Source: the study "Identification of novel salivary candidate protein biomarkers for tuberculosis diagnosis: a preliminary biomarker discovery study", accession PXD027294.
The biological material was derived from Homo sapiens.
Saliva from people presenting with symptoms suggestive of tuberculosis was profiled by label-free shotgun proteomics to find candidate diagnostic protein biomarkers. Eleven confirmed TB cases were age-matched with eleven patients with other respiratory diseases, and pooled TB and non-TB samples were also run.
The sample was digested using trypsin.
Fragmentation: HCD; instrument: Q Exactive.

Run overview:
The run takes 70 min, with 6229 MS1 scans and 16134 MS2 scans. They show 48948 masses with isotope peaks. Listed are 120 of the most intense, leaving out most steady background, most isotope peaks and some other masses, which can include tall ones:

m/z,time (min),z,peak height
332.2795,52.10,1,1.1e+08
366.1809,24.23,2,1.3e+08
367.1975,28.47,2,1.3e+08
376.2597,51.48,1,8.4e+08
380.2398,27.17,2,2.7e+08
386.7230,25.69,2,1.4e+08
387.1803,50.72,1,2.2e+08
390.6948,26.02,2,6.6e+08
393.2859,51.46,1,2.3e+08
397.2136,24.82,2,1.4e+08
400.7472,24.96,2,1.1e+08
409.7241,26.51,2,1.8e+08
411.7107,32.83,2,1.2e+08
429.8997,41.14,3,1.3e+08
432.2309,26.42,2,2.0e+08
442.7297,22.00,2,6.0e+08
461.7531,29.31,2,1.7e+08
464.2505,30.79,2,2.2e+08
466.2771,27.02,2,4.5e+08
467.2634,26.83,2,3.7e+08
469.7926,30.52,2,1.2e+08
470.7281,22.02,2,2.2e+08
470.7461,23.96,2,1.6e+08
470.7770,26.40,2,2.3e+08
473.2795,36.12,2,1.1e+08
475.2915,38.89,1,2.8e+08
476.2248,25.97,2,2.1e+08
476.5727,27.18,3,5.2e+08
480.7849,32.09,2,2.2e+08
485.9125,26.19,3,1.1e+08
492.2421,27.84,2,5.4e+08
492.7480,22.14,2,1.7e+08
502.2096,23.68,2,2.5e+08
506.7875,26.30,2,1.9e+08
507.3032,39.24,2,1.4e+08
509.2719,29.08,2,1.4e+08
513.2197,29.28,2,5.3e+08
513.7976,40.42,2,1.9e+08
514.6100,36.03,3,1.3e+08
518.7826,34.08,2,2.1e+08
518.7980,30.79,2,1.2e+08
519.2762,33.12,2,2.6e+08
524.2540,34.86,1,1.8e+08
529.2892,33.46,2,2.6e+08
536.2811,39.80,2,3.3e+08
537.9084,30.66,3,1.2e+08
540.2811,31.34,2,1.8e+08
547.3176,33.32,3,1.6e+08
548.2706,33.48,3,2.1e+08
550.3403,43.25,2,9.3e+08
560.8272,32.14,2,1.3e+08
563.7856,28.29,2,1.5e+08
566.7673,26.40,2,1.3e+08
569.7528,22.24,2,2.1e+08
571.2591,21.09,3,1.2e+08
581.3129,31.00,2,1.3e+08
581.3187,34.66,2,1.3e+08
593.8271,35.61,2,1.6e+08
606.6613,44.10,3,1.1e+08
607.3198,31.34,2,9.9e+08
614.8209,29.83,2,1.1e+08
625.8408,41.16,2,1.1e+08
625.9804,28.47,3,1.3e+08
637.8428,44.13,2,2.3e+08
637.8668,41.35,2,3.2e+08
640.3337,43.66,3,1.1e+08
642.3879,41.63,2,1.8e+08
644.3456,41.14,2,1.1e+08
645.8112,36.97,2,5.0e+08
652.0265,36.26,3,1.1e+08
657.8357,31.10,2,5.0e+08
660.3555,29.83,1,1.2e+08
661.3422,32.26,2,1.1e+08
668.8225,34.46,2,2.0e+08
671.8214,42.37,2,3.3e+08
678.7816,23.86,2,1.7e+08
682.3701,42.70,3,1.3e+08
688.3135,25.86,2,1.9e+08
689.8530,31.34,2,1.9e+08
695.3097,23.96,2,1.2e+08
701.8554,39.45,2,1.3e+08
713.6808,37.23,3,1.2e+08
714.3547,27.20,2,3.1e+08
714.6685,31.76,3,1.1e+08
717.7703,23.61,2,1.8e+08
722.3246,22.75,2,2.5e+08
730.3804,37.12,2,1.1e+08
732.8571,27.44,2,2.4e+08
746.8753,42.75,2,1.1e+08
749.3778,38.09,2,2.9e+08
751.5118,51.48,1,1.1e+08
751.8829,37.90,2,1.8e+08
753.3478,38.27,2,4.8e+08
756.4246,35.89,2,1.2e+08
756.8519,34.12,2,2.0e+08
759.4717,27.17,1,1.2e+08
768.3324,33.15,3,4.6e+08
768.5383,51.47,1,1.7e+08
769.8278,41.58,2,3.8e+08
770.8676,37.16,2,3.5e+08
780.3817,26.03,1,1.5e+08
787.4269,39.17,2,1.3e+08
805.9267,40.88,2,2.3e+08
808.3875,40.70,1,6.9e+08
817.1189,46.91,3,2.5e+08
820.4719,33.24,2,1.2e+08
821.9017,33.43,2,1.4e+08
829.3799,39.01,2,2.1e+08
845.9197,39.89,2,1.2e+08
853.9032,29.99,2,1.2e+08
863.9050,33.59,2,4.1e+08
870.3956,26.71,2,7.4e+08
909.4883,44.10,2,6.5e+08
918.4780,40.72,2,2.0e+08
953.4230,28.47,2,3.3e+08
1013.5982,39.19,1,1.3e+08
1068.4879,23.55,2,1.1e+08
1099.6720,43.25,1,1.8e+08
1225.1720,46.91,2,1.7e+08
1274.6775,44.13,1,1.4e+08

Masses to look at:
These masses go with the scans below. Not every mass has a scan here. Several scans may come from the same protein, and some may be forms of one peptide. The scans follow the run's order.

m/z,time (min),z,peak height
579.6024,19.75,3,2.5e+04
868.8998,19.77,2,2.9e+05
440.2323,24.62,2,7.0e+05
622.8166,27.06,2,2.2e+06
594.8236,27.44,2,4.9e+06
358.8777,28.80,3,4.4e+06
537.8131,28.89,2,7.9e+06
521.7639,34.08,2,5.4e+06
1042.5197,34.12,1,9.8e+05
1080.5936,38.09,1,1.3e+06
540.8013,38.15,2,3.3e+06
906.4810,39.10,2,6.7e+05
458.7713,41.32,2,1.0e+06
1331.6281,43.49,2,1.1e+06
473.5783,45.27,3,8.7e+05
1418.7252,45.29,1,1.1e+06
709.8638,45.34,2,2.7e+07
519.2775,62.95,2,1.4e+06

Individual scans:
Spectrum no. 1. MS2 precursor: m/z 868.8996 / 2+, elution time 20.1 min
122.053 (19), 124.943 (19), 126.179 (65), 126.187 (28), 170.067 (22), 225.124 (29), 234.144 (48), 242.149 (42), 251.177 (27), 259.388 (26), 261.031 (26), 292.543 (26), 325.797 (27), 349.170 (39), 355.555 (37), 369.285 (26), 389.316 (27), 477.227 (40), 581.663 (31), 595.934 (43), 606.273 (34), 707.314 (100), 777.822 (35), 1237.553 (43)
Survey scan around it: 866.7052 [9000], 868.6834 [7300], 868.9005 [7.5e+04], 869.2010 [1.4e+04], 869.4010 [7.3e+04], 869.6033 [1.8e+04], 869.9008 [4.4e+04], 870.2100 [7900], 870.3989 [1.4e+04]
Call: LQSGNSQESVTEQDSK (90%)
From: Immunoglobulin kappa light chain (P0DOX7) (or a close relative)
Peak assignments: {"234.144": "y2", "349.170": "y3", "477.227": "y4", "606.273": "y5", "707.314": "y6", "1237.553": "y11", "242.149": "b2", "225.124": "b2-NH3"}

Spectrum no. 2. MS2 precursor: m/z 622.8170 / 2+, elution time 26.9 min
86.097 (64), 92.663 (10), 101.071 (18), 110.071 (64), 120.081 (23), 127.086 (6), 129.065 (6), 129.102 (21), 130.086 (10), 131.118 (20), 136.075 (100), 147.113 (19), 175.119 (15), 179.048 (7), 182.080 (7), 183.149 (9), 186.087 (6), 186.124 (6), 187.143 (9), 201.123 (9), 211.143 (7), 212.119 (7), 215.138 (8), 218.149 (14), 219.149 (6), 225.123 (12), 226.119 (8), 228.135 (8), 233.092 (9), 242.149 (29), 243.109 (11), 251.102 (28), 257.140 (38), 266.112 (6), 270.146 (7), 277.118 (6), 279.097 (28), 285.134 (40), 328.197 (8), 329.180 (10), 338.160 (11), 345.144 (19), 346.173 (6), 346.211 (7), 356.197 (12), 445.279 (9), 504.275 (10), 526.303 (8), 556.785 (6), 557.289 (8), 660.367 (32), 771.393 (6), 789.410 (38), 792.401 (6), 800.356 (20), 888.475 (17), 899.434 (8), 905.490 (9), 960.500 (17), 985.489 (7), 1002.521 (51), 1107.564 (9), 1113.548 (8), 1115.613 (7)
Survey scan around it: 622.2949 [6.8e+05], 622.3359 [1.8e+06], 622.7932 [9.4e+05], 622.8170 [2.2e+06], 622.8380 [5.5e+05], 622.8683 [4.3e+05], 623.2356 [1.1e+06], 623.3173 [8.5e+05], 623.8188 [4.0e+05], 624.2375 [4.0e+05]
Call: HFASLEDVQAK (99%)
From: Serpin B3 (SERPINB3, P29508)
Peak assignments: {"147.113": "y1", "218.149": "y2", "346.211": "y3", "445.279": "y4", "960.500": "y9", "1107.564": "y10", "285.134": "b2", "800.356": "b7", "899.434": "b8", "129.102": "y1-H2O", "130.086": "y1-NH3", "201.123": "y2-NH3", "328.197": "y3-H2O", "329.180": "y3-NH3", "338.160": "b3-H2O", "257.140": "a2", "86.097": "imm. L/I", "101.071": "imm. Q", "110.071": "imm. H", "120.081": "imm. F"}

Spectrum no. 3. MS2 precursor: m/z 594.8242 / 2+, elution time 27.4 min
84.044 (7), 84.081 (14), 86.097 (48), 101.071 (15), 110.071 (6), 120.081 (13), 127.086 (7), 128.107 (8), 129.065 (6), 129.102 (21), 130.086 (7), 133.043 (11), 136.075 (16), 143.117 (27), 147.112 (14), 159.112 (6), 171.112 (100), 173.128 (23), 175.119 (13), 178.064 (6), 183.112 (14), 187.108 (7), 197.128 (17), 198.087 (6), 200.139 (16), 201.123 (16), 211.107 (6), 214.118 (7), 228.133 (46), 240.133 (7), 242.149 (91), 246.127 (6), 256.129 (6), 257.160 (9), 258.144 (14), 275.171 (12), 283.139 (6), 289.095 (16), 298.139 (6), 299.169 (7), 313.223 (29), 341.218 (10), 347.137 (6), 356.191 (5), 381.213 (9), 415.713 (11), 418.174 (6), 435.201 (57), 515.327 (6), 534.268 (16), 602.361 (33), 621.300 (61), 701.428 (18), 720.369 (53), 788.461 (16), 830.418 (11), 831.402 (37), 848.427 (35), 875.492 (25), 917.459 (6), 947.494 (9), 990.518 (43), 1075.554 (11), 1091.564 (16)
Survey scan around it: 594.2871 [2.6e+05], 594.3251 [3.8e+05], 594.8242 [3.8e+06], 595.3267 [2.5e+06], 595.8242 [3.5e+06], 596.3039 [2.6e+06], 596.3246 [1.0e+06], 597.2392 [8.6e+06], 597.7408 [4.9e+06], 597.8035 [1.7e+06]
Call: LGAVQVSVC(cam)QK (99%)
From: Alpha-2-macroglobulin-like protein 1 (A2ML1, A8K2U0)
Peak assignments: {"147.112": "y1", "275.171": "y2", "435.201": "y3", "534.268": "y4", "621.300": "y5", "720.369": "y6", "848.427": "y7", "947.494": "y8", "1075.554": "y10", "171.112": "b2", "242.149": "b3", "341.218": "b4", "129.102": "y1-H2O", "130.086": "y1-NH3", "257.160": "y2-H2O", "258.144": "y2-NH3", "418.174": "y3-NH3", "830.418": "y7-H2O", "831.402": "y7-NH3", "415.713": "y7-H2O 2+", "143.117": "a2", "313.223": "a4", "129.065": "internal GA", "159.112": "internal VS-CO", "187.108": "internal VS", "200.139": "internal VQ-CO", "228.133": "internal VQ", "289.095": "internal C(cam)Q", "299.169": "internal AVQ", "347.137": "internal SVC(cam)", "356.191": "internal GAVQ", "84.044": "imm. Q-NH3", "84.081": "imm. K-NH3", "86.097": "imm. L/I", "101.071": "imm. Q", "133.043": "imm. C(cam)"}

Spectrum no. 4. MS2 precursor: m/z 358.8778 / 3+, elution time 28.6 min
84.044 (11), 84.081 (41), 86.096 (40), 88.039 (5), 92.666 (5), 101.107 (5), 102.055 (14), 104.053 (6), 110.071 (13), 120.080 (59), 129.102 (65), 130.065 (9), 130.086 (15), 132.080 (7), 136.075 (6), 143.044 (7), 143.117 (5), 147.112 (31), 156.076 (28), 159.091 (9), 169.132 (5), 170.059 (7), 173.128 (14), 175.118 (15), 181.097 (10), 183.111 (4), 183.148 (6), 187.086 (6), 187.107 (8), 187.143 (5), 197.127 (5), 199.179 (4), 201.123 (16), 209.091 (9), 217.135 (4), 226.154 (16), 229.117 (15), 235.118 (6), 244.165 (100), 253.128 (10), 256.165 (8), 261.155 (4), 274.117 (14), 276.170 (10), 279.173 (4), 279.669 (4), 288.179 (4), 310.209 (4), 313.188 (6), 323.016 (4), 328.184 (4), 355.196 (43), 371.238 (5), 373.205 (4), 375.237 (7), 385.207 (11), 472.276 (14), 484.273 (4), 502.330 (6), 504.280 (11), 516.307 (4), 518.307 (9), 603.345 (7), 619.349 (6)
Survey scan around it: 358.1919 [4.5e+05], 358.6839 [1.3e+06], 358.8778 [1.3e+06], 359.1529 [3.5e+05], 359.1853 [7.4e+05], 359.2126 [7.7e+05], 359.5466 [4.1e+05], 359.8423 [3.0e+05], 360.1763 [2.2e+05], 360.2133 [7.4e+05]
Call: FKVEVVEPK (99%)
From: Alpha-2-macroglobulin-like protein 1 (A2ML1, A8K2U0)
Peak assignments: {"147.112": "y1", "244.165": "y2", "373.205": "y3", "187.107": "y3 2+", "472.276": "y4", "276.170": "b2", "375.237": "b3", "504.280": "b4", "603.345": "b5", "129.102": "y1-H2O", "130.086": "y1-NH3", "226.154": "y2-H2O", "355.196": "y3-H2O", "328.184": "internal VEV", "84.044": "imm. E-H2O", "84.081": "imm. K-NH3", "101.107": "imm. K", "102.055": "imm. E", "120.080": "imm. F"}

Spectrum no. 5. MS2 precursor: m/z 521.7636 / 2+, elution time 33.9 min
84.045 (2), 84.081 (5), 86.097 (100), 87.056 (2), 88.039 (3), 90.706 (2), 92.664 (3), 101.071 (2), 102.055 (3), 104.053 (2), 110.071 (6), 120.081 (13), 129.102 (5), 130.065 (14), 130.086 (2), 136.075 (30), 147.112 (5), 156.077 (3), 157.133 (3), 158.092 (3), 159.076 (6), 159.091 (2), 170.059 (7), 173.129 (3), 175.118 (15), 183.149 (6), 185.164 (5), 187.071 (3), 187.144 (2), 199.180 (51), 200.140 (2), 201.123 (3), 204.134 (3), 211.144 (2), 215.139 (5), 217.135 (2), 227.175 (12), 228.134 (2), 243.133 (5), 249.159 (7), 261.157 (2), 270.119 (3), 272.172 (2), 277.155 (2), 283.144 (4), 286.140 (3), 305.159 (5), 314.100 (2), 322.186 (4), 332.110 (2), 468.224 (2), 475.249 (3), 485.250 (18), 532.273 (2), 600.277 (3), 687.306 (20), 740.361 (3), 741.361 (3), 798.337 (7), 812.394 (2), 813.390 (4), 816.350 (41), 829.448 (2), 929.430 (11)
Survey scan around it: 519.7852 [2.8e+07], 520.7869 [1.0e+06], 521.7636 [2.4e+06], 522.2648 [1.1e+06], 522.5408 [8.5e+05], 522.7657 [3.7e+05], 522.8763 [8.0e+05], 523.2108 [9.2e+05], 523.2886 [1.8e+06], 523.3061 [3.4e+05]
Call: LLESDYFR (99%)
From: ERO1-like protein alpha (ERO1A, Q96HE7)
Peak assignments: {"175.118": "y1", "322.186": "y2", "485.250": "y3", "600.277": "y4", "687.306": "y5", "816.350": "y6", "929.430": "y7", "227.175": "b2", "158.092": "y1-NH3", "305.159": "y2-NH3", "468.224": "y3-NH3", "798.337": "y6-H2O", "199.180": "a2", "215.139": "internal LE-CO", "243.133": "internal LE", "314.100": "internal ESD-H2O", "332.110": "internal ESD", "84.045": "imm. E-H2O", "86.097": "imm. L/I", "88.039": "imm. D", "102.055": "imm. E", "120.081": "imm. F", "136.075": "imm. Y"}

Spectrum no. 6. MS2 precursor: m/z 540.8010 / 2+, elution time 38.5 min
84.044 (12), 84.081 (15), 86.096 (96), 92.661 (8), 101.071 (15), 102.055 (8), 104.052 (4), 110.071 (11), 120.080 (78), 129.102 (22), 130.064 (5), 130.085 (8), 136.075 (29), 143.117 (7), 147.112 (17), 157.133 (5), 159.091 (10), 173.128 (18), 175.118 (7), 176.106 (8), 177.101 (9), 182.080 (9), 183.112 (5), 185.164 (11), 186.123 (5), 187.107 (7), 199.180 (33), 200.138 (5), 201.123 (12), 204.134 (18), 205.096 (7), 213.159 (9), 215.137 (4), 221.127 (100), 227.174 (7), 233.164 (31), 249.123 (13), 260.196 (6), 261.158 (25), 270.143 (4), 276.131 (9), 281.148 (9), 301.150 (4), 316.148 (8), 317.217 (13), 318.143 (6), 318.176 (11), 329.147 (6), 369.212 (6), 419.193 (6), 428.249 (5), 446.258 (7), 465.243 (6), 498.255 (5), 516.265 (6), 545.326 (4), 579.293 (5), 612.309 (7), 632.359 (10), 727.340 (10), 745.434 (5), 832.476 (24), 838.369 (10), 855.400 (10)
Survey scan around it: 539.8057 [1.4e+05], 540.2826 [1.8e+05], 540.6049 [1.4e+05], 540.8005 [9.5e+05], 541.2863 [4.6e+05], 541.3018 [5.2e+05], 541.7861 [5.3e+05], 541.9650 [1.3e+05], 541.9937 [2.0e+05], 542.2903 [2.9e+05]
Call: TFSLSVEIGK (99%)
From: Alpha-2-macroglobulin-like protein 1 (A2ML1, A8K2U0)
Peak assignments: {"147.112": "y1", "204.134": "y2", "317.217": "y3", "446.258": "y4", "545.326": "y5", "632.359": "y6", "745.434": "y7", "832.476": "y8", "249.123": "b2", "129.102": "y1-H2O", "130.085": "y1-NH3", "186.123": "y2-H2O", "187.107": "y2-NH3", "428.249": "y4-H2O", "318.143": "b3-H2O", "221.127": "a2", "173.128": "internal SL-CO", "183.112": "internal SL-H2O", "201.123": "internal SL", "316.148": "internal SVE", "84.044": "imm. E-H2O", "84.081": "imm. K-NH3", "86.096": "imm. L/I", "102.055": "imm. E", "120.080": "imm. F"}

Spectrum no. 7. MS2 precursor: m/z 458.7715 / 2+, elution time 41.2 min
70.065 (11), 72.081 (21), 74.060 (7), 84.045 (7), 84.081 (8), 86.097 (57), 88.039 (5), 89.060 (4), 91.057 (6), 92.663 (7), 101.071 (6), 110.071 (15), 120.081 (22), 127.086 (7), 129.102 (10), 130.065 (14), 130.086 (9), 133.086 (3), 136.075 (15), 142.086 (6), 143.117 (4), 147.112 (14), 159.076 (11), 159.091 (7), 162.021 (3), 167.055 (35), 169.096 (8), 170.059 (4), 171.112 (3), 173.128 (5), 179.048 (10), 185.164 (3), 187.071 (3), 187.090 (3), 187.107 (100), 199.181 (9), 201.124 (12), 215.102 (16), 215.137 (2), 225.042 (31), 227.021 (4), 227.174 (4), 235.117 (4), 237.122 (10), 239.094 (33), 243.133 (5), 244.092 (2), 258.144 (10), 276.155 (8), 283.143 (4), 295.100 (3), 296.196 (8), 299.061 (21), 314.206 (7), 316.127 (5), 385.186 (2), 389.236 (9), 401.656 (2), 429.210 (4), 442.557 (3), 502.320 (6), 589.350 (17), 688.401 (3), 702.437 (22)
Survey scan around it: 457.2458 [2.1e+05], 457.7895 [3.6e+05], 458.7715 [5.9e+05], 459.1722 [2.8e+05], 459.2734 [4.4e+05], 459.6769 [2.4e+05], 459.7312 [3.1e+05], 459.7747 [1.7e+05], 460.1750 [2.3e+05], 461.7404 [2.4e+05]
Call: DVLSLLEK (99%)
From: 14-3-3 protein zeta/delta (YWHAZ, P63104)
Peak assignments: {"147.112": "y1", "276.155": "y2", "389.236": "y3", "502.320": "y4", "589.350": "y5", "702.437": "y6", "215.102": "b2", "129.102": "y1-H2O", "130.086": "y1-NH3", "258.144": "y2-H2O", "88.039": "a1", "187.107": "a2", "173.128": "internal LS-CO", "199.181": "internal LL-CO", "201.124": "internal LS", "215.137": "internal LE-CO", "227.174": "internal LL", "243.133": "internal LE", "296.196": "internal LSL-H2O", "314.206": "internal LSL", "72.081": "imm. V", "84.045": "imm. E-H2O", "84.081": "imm. K-NH3", "86.097": "imm. L/I"}

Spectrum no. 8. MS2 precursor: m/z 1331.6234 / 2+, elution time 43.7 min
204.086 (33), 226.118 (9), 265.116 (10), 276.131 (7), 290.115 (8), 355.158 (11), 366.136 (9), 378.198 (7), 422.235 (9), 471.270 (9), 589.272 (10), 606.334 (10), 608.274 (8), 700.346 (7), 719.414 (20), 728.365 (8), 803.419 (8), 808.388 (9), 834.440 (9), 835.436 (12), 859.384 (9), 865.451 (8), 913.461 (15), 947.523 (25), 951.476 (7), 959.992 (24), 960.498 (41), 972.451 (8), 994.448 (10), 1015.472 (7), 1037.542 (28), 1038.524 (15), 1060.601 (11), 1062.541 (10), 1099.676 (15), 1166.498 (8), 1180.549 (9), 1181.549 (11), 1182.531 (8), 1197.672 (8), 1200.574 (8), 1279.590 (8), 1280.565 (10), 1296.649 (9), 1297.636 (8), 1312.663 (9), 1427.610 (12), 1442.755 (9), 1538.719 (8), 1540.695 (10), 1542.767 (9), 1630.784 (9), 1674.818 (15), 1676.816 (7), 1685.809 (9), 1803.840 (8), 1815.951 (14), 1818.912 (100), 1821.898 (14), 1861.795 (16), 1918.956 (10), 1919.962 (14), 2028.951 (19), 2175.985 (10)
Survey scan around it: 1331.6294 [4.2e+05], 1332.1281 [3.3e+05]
Call: DTLRTMGMVDIFNGDADLSGMTGSR isolated at M+2 (90%)
From: Serpin B3 (SERPINB3, P29508)
Peak assignments: {"608.274": "y6", "808.388": "y8", "994.448": "y10", "1166.498": "y12", "1427.610": "y14", "1540.695": "y15", "700.346": "b6-H2O"}

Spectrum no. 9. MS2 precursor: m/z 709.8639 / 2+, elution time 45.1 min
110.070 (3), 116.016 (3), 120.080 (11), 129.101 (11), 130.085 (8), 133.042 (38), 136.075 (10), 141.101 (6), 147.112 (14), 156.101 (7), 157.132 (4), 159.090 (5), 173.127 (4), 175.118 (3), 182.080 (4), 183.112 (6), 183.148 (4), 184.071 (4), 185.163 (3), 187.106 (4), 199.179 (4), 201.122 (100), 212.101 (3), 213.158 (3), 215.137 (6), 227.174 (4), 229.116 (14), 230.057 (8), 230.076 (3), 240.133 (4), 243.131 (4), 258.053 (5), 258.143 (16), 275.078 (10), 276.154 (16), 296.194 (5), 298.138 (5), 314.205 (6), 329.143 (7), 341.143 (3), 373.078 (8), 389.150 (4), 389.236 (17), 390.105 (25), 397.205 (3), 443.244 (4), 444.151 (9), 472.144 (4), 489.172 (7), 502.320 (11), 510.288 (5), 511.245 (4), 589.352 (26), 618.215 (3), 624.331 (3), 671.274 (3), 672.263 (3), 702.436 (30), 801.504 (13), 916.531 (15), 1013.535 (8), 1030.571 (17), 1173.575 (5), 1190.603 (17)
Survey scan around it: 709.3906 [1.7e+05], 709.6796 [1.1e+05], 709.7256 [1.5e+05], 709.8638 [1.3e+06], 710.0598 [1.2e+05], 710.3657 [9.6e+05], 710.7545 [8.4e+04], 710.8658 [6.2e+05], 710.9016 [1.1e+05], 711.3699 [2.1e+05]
Compared with scan 7, this peptide measures about 502.18 Da heavier. The peaks in common include that scan's y1, y2, y3, y4, y5 and y6.
Call: DIC(cam)NDVLSLLEK (99%)
From: 14-3-3 protein zeta/delta (YWHAZ, P63104)
Peak assignments: {"147.112": "y1", "276.154": "y2", "389.236": "y3", "502.320": "y4", "589.352": "y5", "702.436": "y6", "801.504": "y7", "916.531": "y8", "1030.571": "y9", "1190.603": "y10", "229.116": "b2", "389.150": "b3", "618.215": "b5", "129.101": "y1-H2O", "130.085": "y1-NH3", "258.143": "y2-H2O", "1173.575": "y10-NH3", "201.122": "a2", "185.163": "internal VL-CO", "199.179": "internal LL-CO", "213.158": "internal VL", "215.137": "internal LE-CO", "227.174": "internal LL", "230.076": "internal ND", "243.131": "internal LE", "275.078": "internal C(cam)N", "296.194": "internal LSL-H2O", "314.205": "internal LSL", "329.143": "internal NDV", "390.105": "internal C(cam)ND", "443.244": "internal SLLE", "489.172": "internal C(cam)NDV", "133.042": "imm. C(cam)"}

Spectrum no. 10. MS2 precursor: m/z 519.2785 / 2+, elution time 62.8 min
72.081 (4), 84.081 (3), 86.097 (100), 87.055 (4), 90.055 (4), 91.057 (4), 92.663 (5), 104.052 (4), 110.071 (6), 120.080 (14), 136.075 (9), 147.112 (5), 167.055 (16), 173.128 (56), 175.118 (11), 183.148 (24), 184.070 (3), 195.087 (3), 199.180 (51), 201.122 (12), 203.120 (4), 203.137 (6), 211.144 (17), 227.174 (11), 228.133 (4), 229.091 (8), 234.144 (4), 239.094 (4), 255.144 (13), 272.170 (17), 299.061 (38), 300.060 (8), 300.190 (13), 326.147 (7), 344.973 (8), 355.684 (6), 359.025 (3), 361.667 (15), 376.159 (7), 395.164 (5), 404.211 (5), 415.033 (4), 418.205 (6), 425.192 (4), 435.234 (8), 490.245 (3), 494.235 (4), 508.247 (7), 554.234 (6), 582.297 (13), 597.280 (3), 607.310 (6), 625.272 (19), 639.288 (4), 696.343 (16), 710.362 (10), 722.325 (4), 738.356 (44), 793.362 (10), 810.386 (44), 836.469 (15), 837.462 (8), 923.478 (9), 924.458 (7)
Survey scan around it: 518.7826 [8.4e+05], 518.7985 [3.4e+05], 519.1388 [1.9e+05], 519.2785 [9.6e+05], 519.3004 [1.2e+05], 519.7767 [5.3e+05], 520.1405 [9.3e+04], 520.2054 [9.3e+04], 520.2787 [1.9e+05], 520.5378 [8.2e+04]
Call: LLDFDSLSK (65%) or another sequence or form (35%)
From: MICAL-like protein 1 (MICALL1, Q8N3F8), if the peptide is right
Peak assignments: {"147.112": "y1", "234.144": "y2", "924.458": "y8", "227.174": "b2", "793.362": "y7-H2O", "199.180": "a2", "84.081": "imm. K-NH3", "86.097": "imm. L/I", "120.080": "imm. F"}

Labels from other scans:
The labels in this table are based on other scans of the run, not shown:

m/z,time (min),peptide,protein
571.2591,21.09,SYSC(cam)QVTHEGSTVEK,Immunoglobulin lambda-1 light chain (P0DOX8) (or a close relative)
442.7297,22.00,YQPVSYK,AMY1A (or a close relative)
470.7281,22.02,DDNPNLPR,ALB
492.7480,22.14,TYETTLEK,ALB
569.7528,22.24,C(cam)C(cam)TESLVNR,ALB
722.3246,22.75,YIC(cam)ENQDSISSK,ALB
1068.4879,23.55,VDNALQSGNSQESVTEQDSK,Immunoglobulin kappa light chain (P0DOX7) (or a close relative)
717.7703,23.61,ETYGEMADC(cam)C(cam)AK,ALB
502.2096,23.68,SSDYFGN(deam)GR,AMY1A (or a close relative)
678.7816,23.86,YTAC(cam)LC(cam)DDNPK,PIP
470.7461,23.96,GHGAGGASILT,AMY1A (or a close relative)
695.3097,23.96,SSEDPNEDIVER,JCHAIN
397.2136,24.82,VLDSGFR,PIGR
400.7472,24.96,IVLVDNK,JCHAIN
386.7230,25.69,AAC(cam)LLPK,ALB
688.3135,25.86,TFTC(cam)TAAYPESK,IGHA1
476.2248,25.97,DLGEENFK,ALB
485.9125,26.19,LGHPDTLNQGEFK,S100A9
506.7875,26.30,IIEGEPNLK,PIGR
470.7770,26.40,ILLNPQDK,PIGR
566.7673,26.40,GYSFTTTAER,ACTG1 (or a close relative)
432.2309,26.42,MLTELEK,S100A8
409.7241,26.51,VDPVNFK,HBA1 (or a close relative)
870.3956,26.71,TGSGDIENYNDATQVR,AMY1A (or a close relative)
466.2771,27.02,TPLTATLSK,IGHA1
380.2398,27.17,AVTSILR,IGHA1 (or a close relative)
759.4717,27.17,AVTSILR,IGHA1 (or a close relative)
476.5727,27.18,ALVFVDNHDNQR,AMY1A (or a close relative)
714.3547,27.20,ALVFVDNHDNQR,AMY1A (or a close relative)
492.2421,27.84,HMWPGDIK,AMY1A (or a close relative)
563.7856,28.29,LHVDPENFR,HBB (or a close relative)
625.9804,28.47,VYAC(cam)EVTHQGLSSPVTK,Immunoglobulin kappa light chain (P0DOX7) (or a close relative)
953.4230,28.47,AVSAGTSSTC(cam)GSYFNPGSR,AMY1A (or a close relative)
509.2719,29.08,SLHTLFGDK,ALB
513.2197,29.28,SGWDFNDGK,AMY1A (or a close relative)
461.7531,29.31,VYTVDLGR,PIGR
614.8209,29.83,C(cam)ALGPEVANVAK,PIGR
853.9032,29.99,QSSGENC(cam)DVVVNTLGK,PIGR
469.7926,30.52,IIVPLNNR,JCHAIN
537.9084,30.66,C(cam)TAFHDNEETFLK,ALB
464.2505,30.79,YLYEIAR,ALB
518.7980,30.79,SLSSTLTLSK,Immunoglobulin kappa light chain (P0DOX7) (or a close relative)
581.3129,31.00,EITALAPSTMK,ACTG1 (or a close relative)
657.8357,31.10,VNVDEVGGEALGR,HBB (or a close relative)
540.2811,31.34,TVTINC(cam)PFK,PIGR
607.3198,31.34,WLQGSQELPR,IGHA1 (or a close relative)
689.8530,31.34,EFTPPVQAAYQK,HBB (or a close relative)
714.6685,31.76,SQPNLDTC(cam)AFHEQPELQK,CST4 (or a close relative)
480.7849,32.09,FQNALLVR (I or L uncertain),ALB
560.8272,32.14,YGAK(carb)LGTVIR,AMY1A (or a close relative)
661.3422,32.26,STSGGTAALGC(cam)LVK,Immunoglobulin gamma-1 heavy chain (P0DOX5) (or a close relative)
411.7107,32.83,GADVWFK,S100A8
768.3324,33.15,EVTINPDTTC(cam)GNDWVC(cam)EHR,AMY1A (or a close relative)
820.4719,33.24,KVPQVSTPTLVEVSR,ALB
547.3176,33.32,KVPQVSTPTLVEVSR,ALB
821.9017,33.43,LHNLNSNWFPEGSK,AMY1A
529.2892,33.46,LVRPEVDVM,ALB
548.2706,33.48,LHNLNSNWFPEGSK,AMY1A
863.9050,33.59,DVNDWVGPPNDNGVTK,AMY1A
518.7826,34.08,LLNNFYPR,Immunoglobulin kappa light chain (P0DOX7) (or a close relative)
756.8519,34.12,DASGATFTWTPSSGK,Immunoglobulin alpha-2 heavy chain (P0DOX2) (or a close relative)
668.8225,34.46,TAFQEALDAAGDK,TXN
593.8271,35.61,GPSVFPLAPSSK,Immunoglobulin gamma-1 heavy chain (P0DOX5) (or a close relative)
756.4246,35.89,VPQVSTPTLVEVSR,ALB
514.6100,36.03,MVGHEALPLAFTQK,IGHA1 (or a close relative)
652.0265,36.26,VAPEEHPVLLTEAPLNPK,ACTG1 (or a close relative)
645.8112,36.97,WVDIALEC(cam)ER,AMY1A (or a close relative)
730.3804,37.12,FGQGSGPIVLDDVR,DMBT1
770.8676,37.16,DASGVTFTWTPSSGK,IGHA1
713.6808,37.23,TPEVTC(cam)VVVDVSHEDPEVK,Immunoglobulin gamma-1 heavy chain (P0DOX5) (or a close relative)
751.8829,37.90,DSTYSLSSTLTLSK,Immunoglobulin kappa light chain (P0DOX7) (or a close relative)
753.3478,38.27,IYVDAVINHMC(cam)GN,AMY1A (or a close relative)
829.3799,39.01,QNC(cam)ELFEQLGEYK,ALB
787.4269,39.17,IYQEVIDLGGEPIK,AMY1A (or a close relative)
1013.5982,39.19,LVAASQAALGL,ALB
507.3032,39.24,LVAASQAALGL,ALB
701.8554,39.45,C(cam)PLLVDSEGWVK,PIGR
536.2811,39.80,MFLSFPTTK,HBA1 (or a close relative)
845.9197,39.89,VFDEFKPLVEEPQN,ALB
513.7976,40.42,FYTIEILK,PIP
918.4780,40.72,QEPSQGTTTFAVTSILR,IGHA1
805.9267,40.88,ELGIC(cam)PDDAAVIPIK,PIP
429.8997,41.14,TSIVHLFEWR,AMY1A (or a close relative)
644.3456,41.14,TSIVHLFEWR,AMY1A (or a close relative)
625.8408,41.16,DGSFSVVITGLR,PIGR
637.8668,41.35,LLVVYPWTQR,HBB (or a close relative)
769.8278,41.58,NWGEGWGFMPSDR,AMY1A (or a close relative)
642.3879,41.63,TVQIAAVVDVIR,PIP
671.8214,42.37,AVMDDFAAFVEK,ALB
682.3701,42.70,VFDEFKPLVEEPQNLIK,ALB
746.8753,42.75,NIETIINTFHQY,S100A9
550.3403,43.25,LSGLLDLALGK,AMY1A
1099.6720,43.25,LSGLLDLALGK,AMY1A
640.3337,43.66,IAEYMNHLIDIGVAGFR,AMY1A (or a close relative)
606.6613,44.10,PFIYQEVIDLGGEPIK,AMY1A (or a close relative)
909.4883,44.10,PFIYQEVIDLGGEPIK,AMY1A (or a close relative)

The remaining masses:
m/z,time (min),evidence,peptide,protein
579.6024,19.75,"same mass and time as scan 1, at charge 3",LQSGNSQESVTEQDSK,Immunoglobulin kappa light chain (P0DOX7) (or a close relative)
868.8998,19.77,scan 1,LQSGNSQESVTEQDSK,Immunoglobulin kappa light chain (P0DOX7) (or a close relative)
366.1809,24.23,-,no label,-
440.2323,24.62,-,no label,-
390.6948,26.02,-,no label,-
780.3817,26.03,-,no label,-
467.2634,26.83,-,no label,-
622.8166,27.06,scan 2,HFASLEDVQAK,SERPINB3
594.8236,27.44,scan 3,LGAVQVSVC(cam)QK,A2ML1
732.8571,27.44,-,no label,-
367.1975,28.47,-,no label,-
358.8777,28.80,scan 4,FKVEVVEPK,A2ML1
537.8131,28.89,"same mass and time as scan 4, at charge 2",FKVEVVEPK,A2ML1
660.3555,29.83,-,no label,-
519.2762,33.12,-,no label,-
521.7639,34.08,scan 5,LLESDYFR,ERO1A
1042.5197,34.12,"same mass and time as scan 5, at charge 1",LLESDYFR,ERO1A
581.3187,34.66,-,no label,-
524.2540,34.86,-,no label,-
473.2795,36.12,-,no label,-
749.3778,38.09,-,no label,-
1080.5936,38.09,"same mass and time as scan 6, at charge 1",TFSLSVEIGK,A2ML1
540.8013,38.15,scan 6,TFSLSVEIGK,A2ML1
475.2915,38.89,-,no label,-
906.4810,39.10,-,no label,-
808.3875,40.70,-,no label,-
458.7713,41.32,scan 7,DVLSLLEK,YWHAZ
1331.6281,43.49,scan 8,DTLRTMGMVDIFNGDADLSGMTGSR isolated at M+2,SERPINB3
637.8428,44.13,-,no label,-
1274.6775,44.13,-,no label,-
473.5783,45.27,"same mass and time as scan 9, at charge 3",DIC(cam)NDVLSLLEK,YWHAZ
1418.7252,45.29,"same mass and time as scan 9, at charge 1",DIC(cam)NDVLSLLEK,YWHAZ
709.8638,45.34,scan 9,DIC(cam)NDVLSLLEK,YWHAZ
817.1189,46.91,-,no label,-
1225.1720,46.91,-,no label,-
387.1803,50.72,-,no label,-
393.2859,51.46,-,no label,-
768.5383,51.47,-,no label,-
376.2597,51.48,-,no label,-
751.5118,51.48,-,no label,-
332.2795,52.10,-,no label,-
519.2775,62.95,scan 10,LLDFDSLSK (uncertain),"MICALL1, if the peptide is right"

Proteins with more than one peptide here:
- Scans 2 and 8: 2 peptides of Serpin B3 (SERPINB3, P29508). These scans cover residues 220-230 and 297-321 of its 390 residues.
- Scans 3, 4 and 6: 3 peptides of Alpha-2-macroglobulin-like protein 1 (A2ML1, A8K2U0). These scans cover residues 219-227, 251-261 and 1326-1335 of its 1454 residues.
- Scans 7 and 9: 2 peptides of 14-3-3 protein zeta/delta (YWHAZ, P63104). These scans cover residues 92-103 of its 245 residues.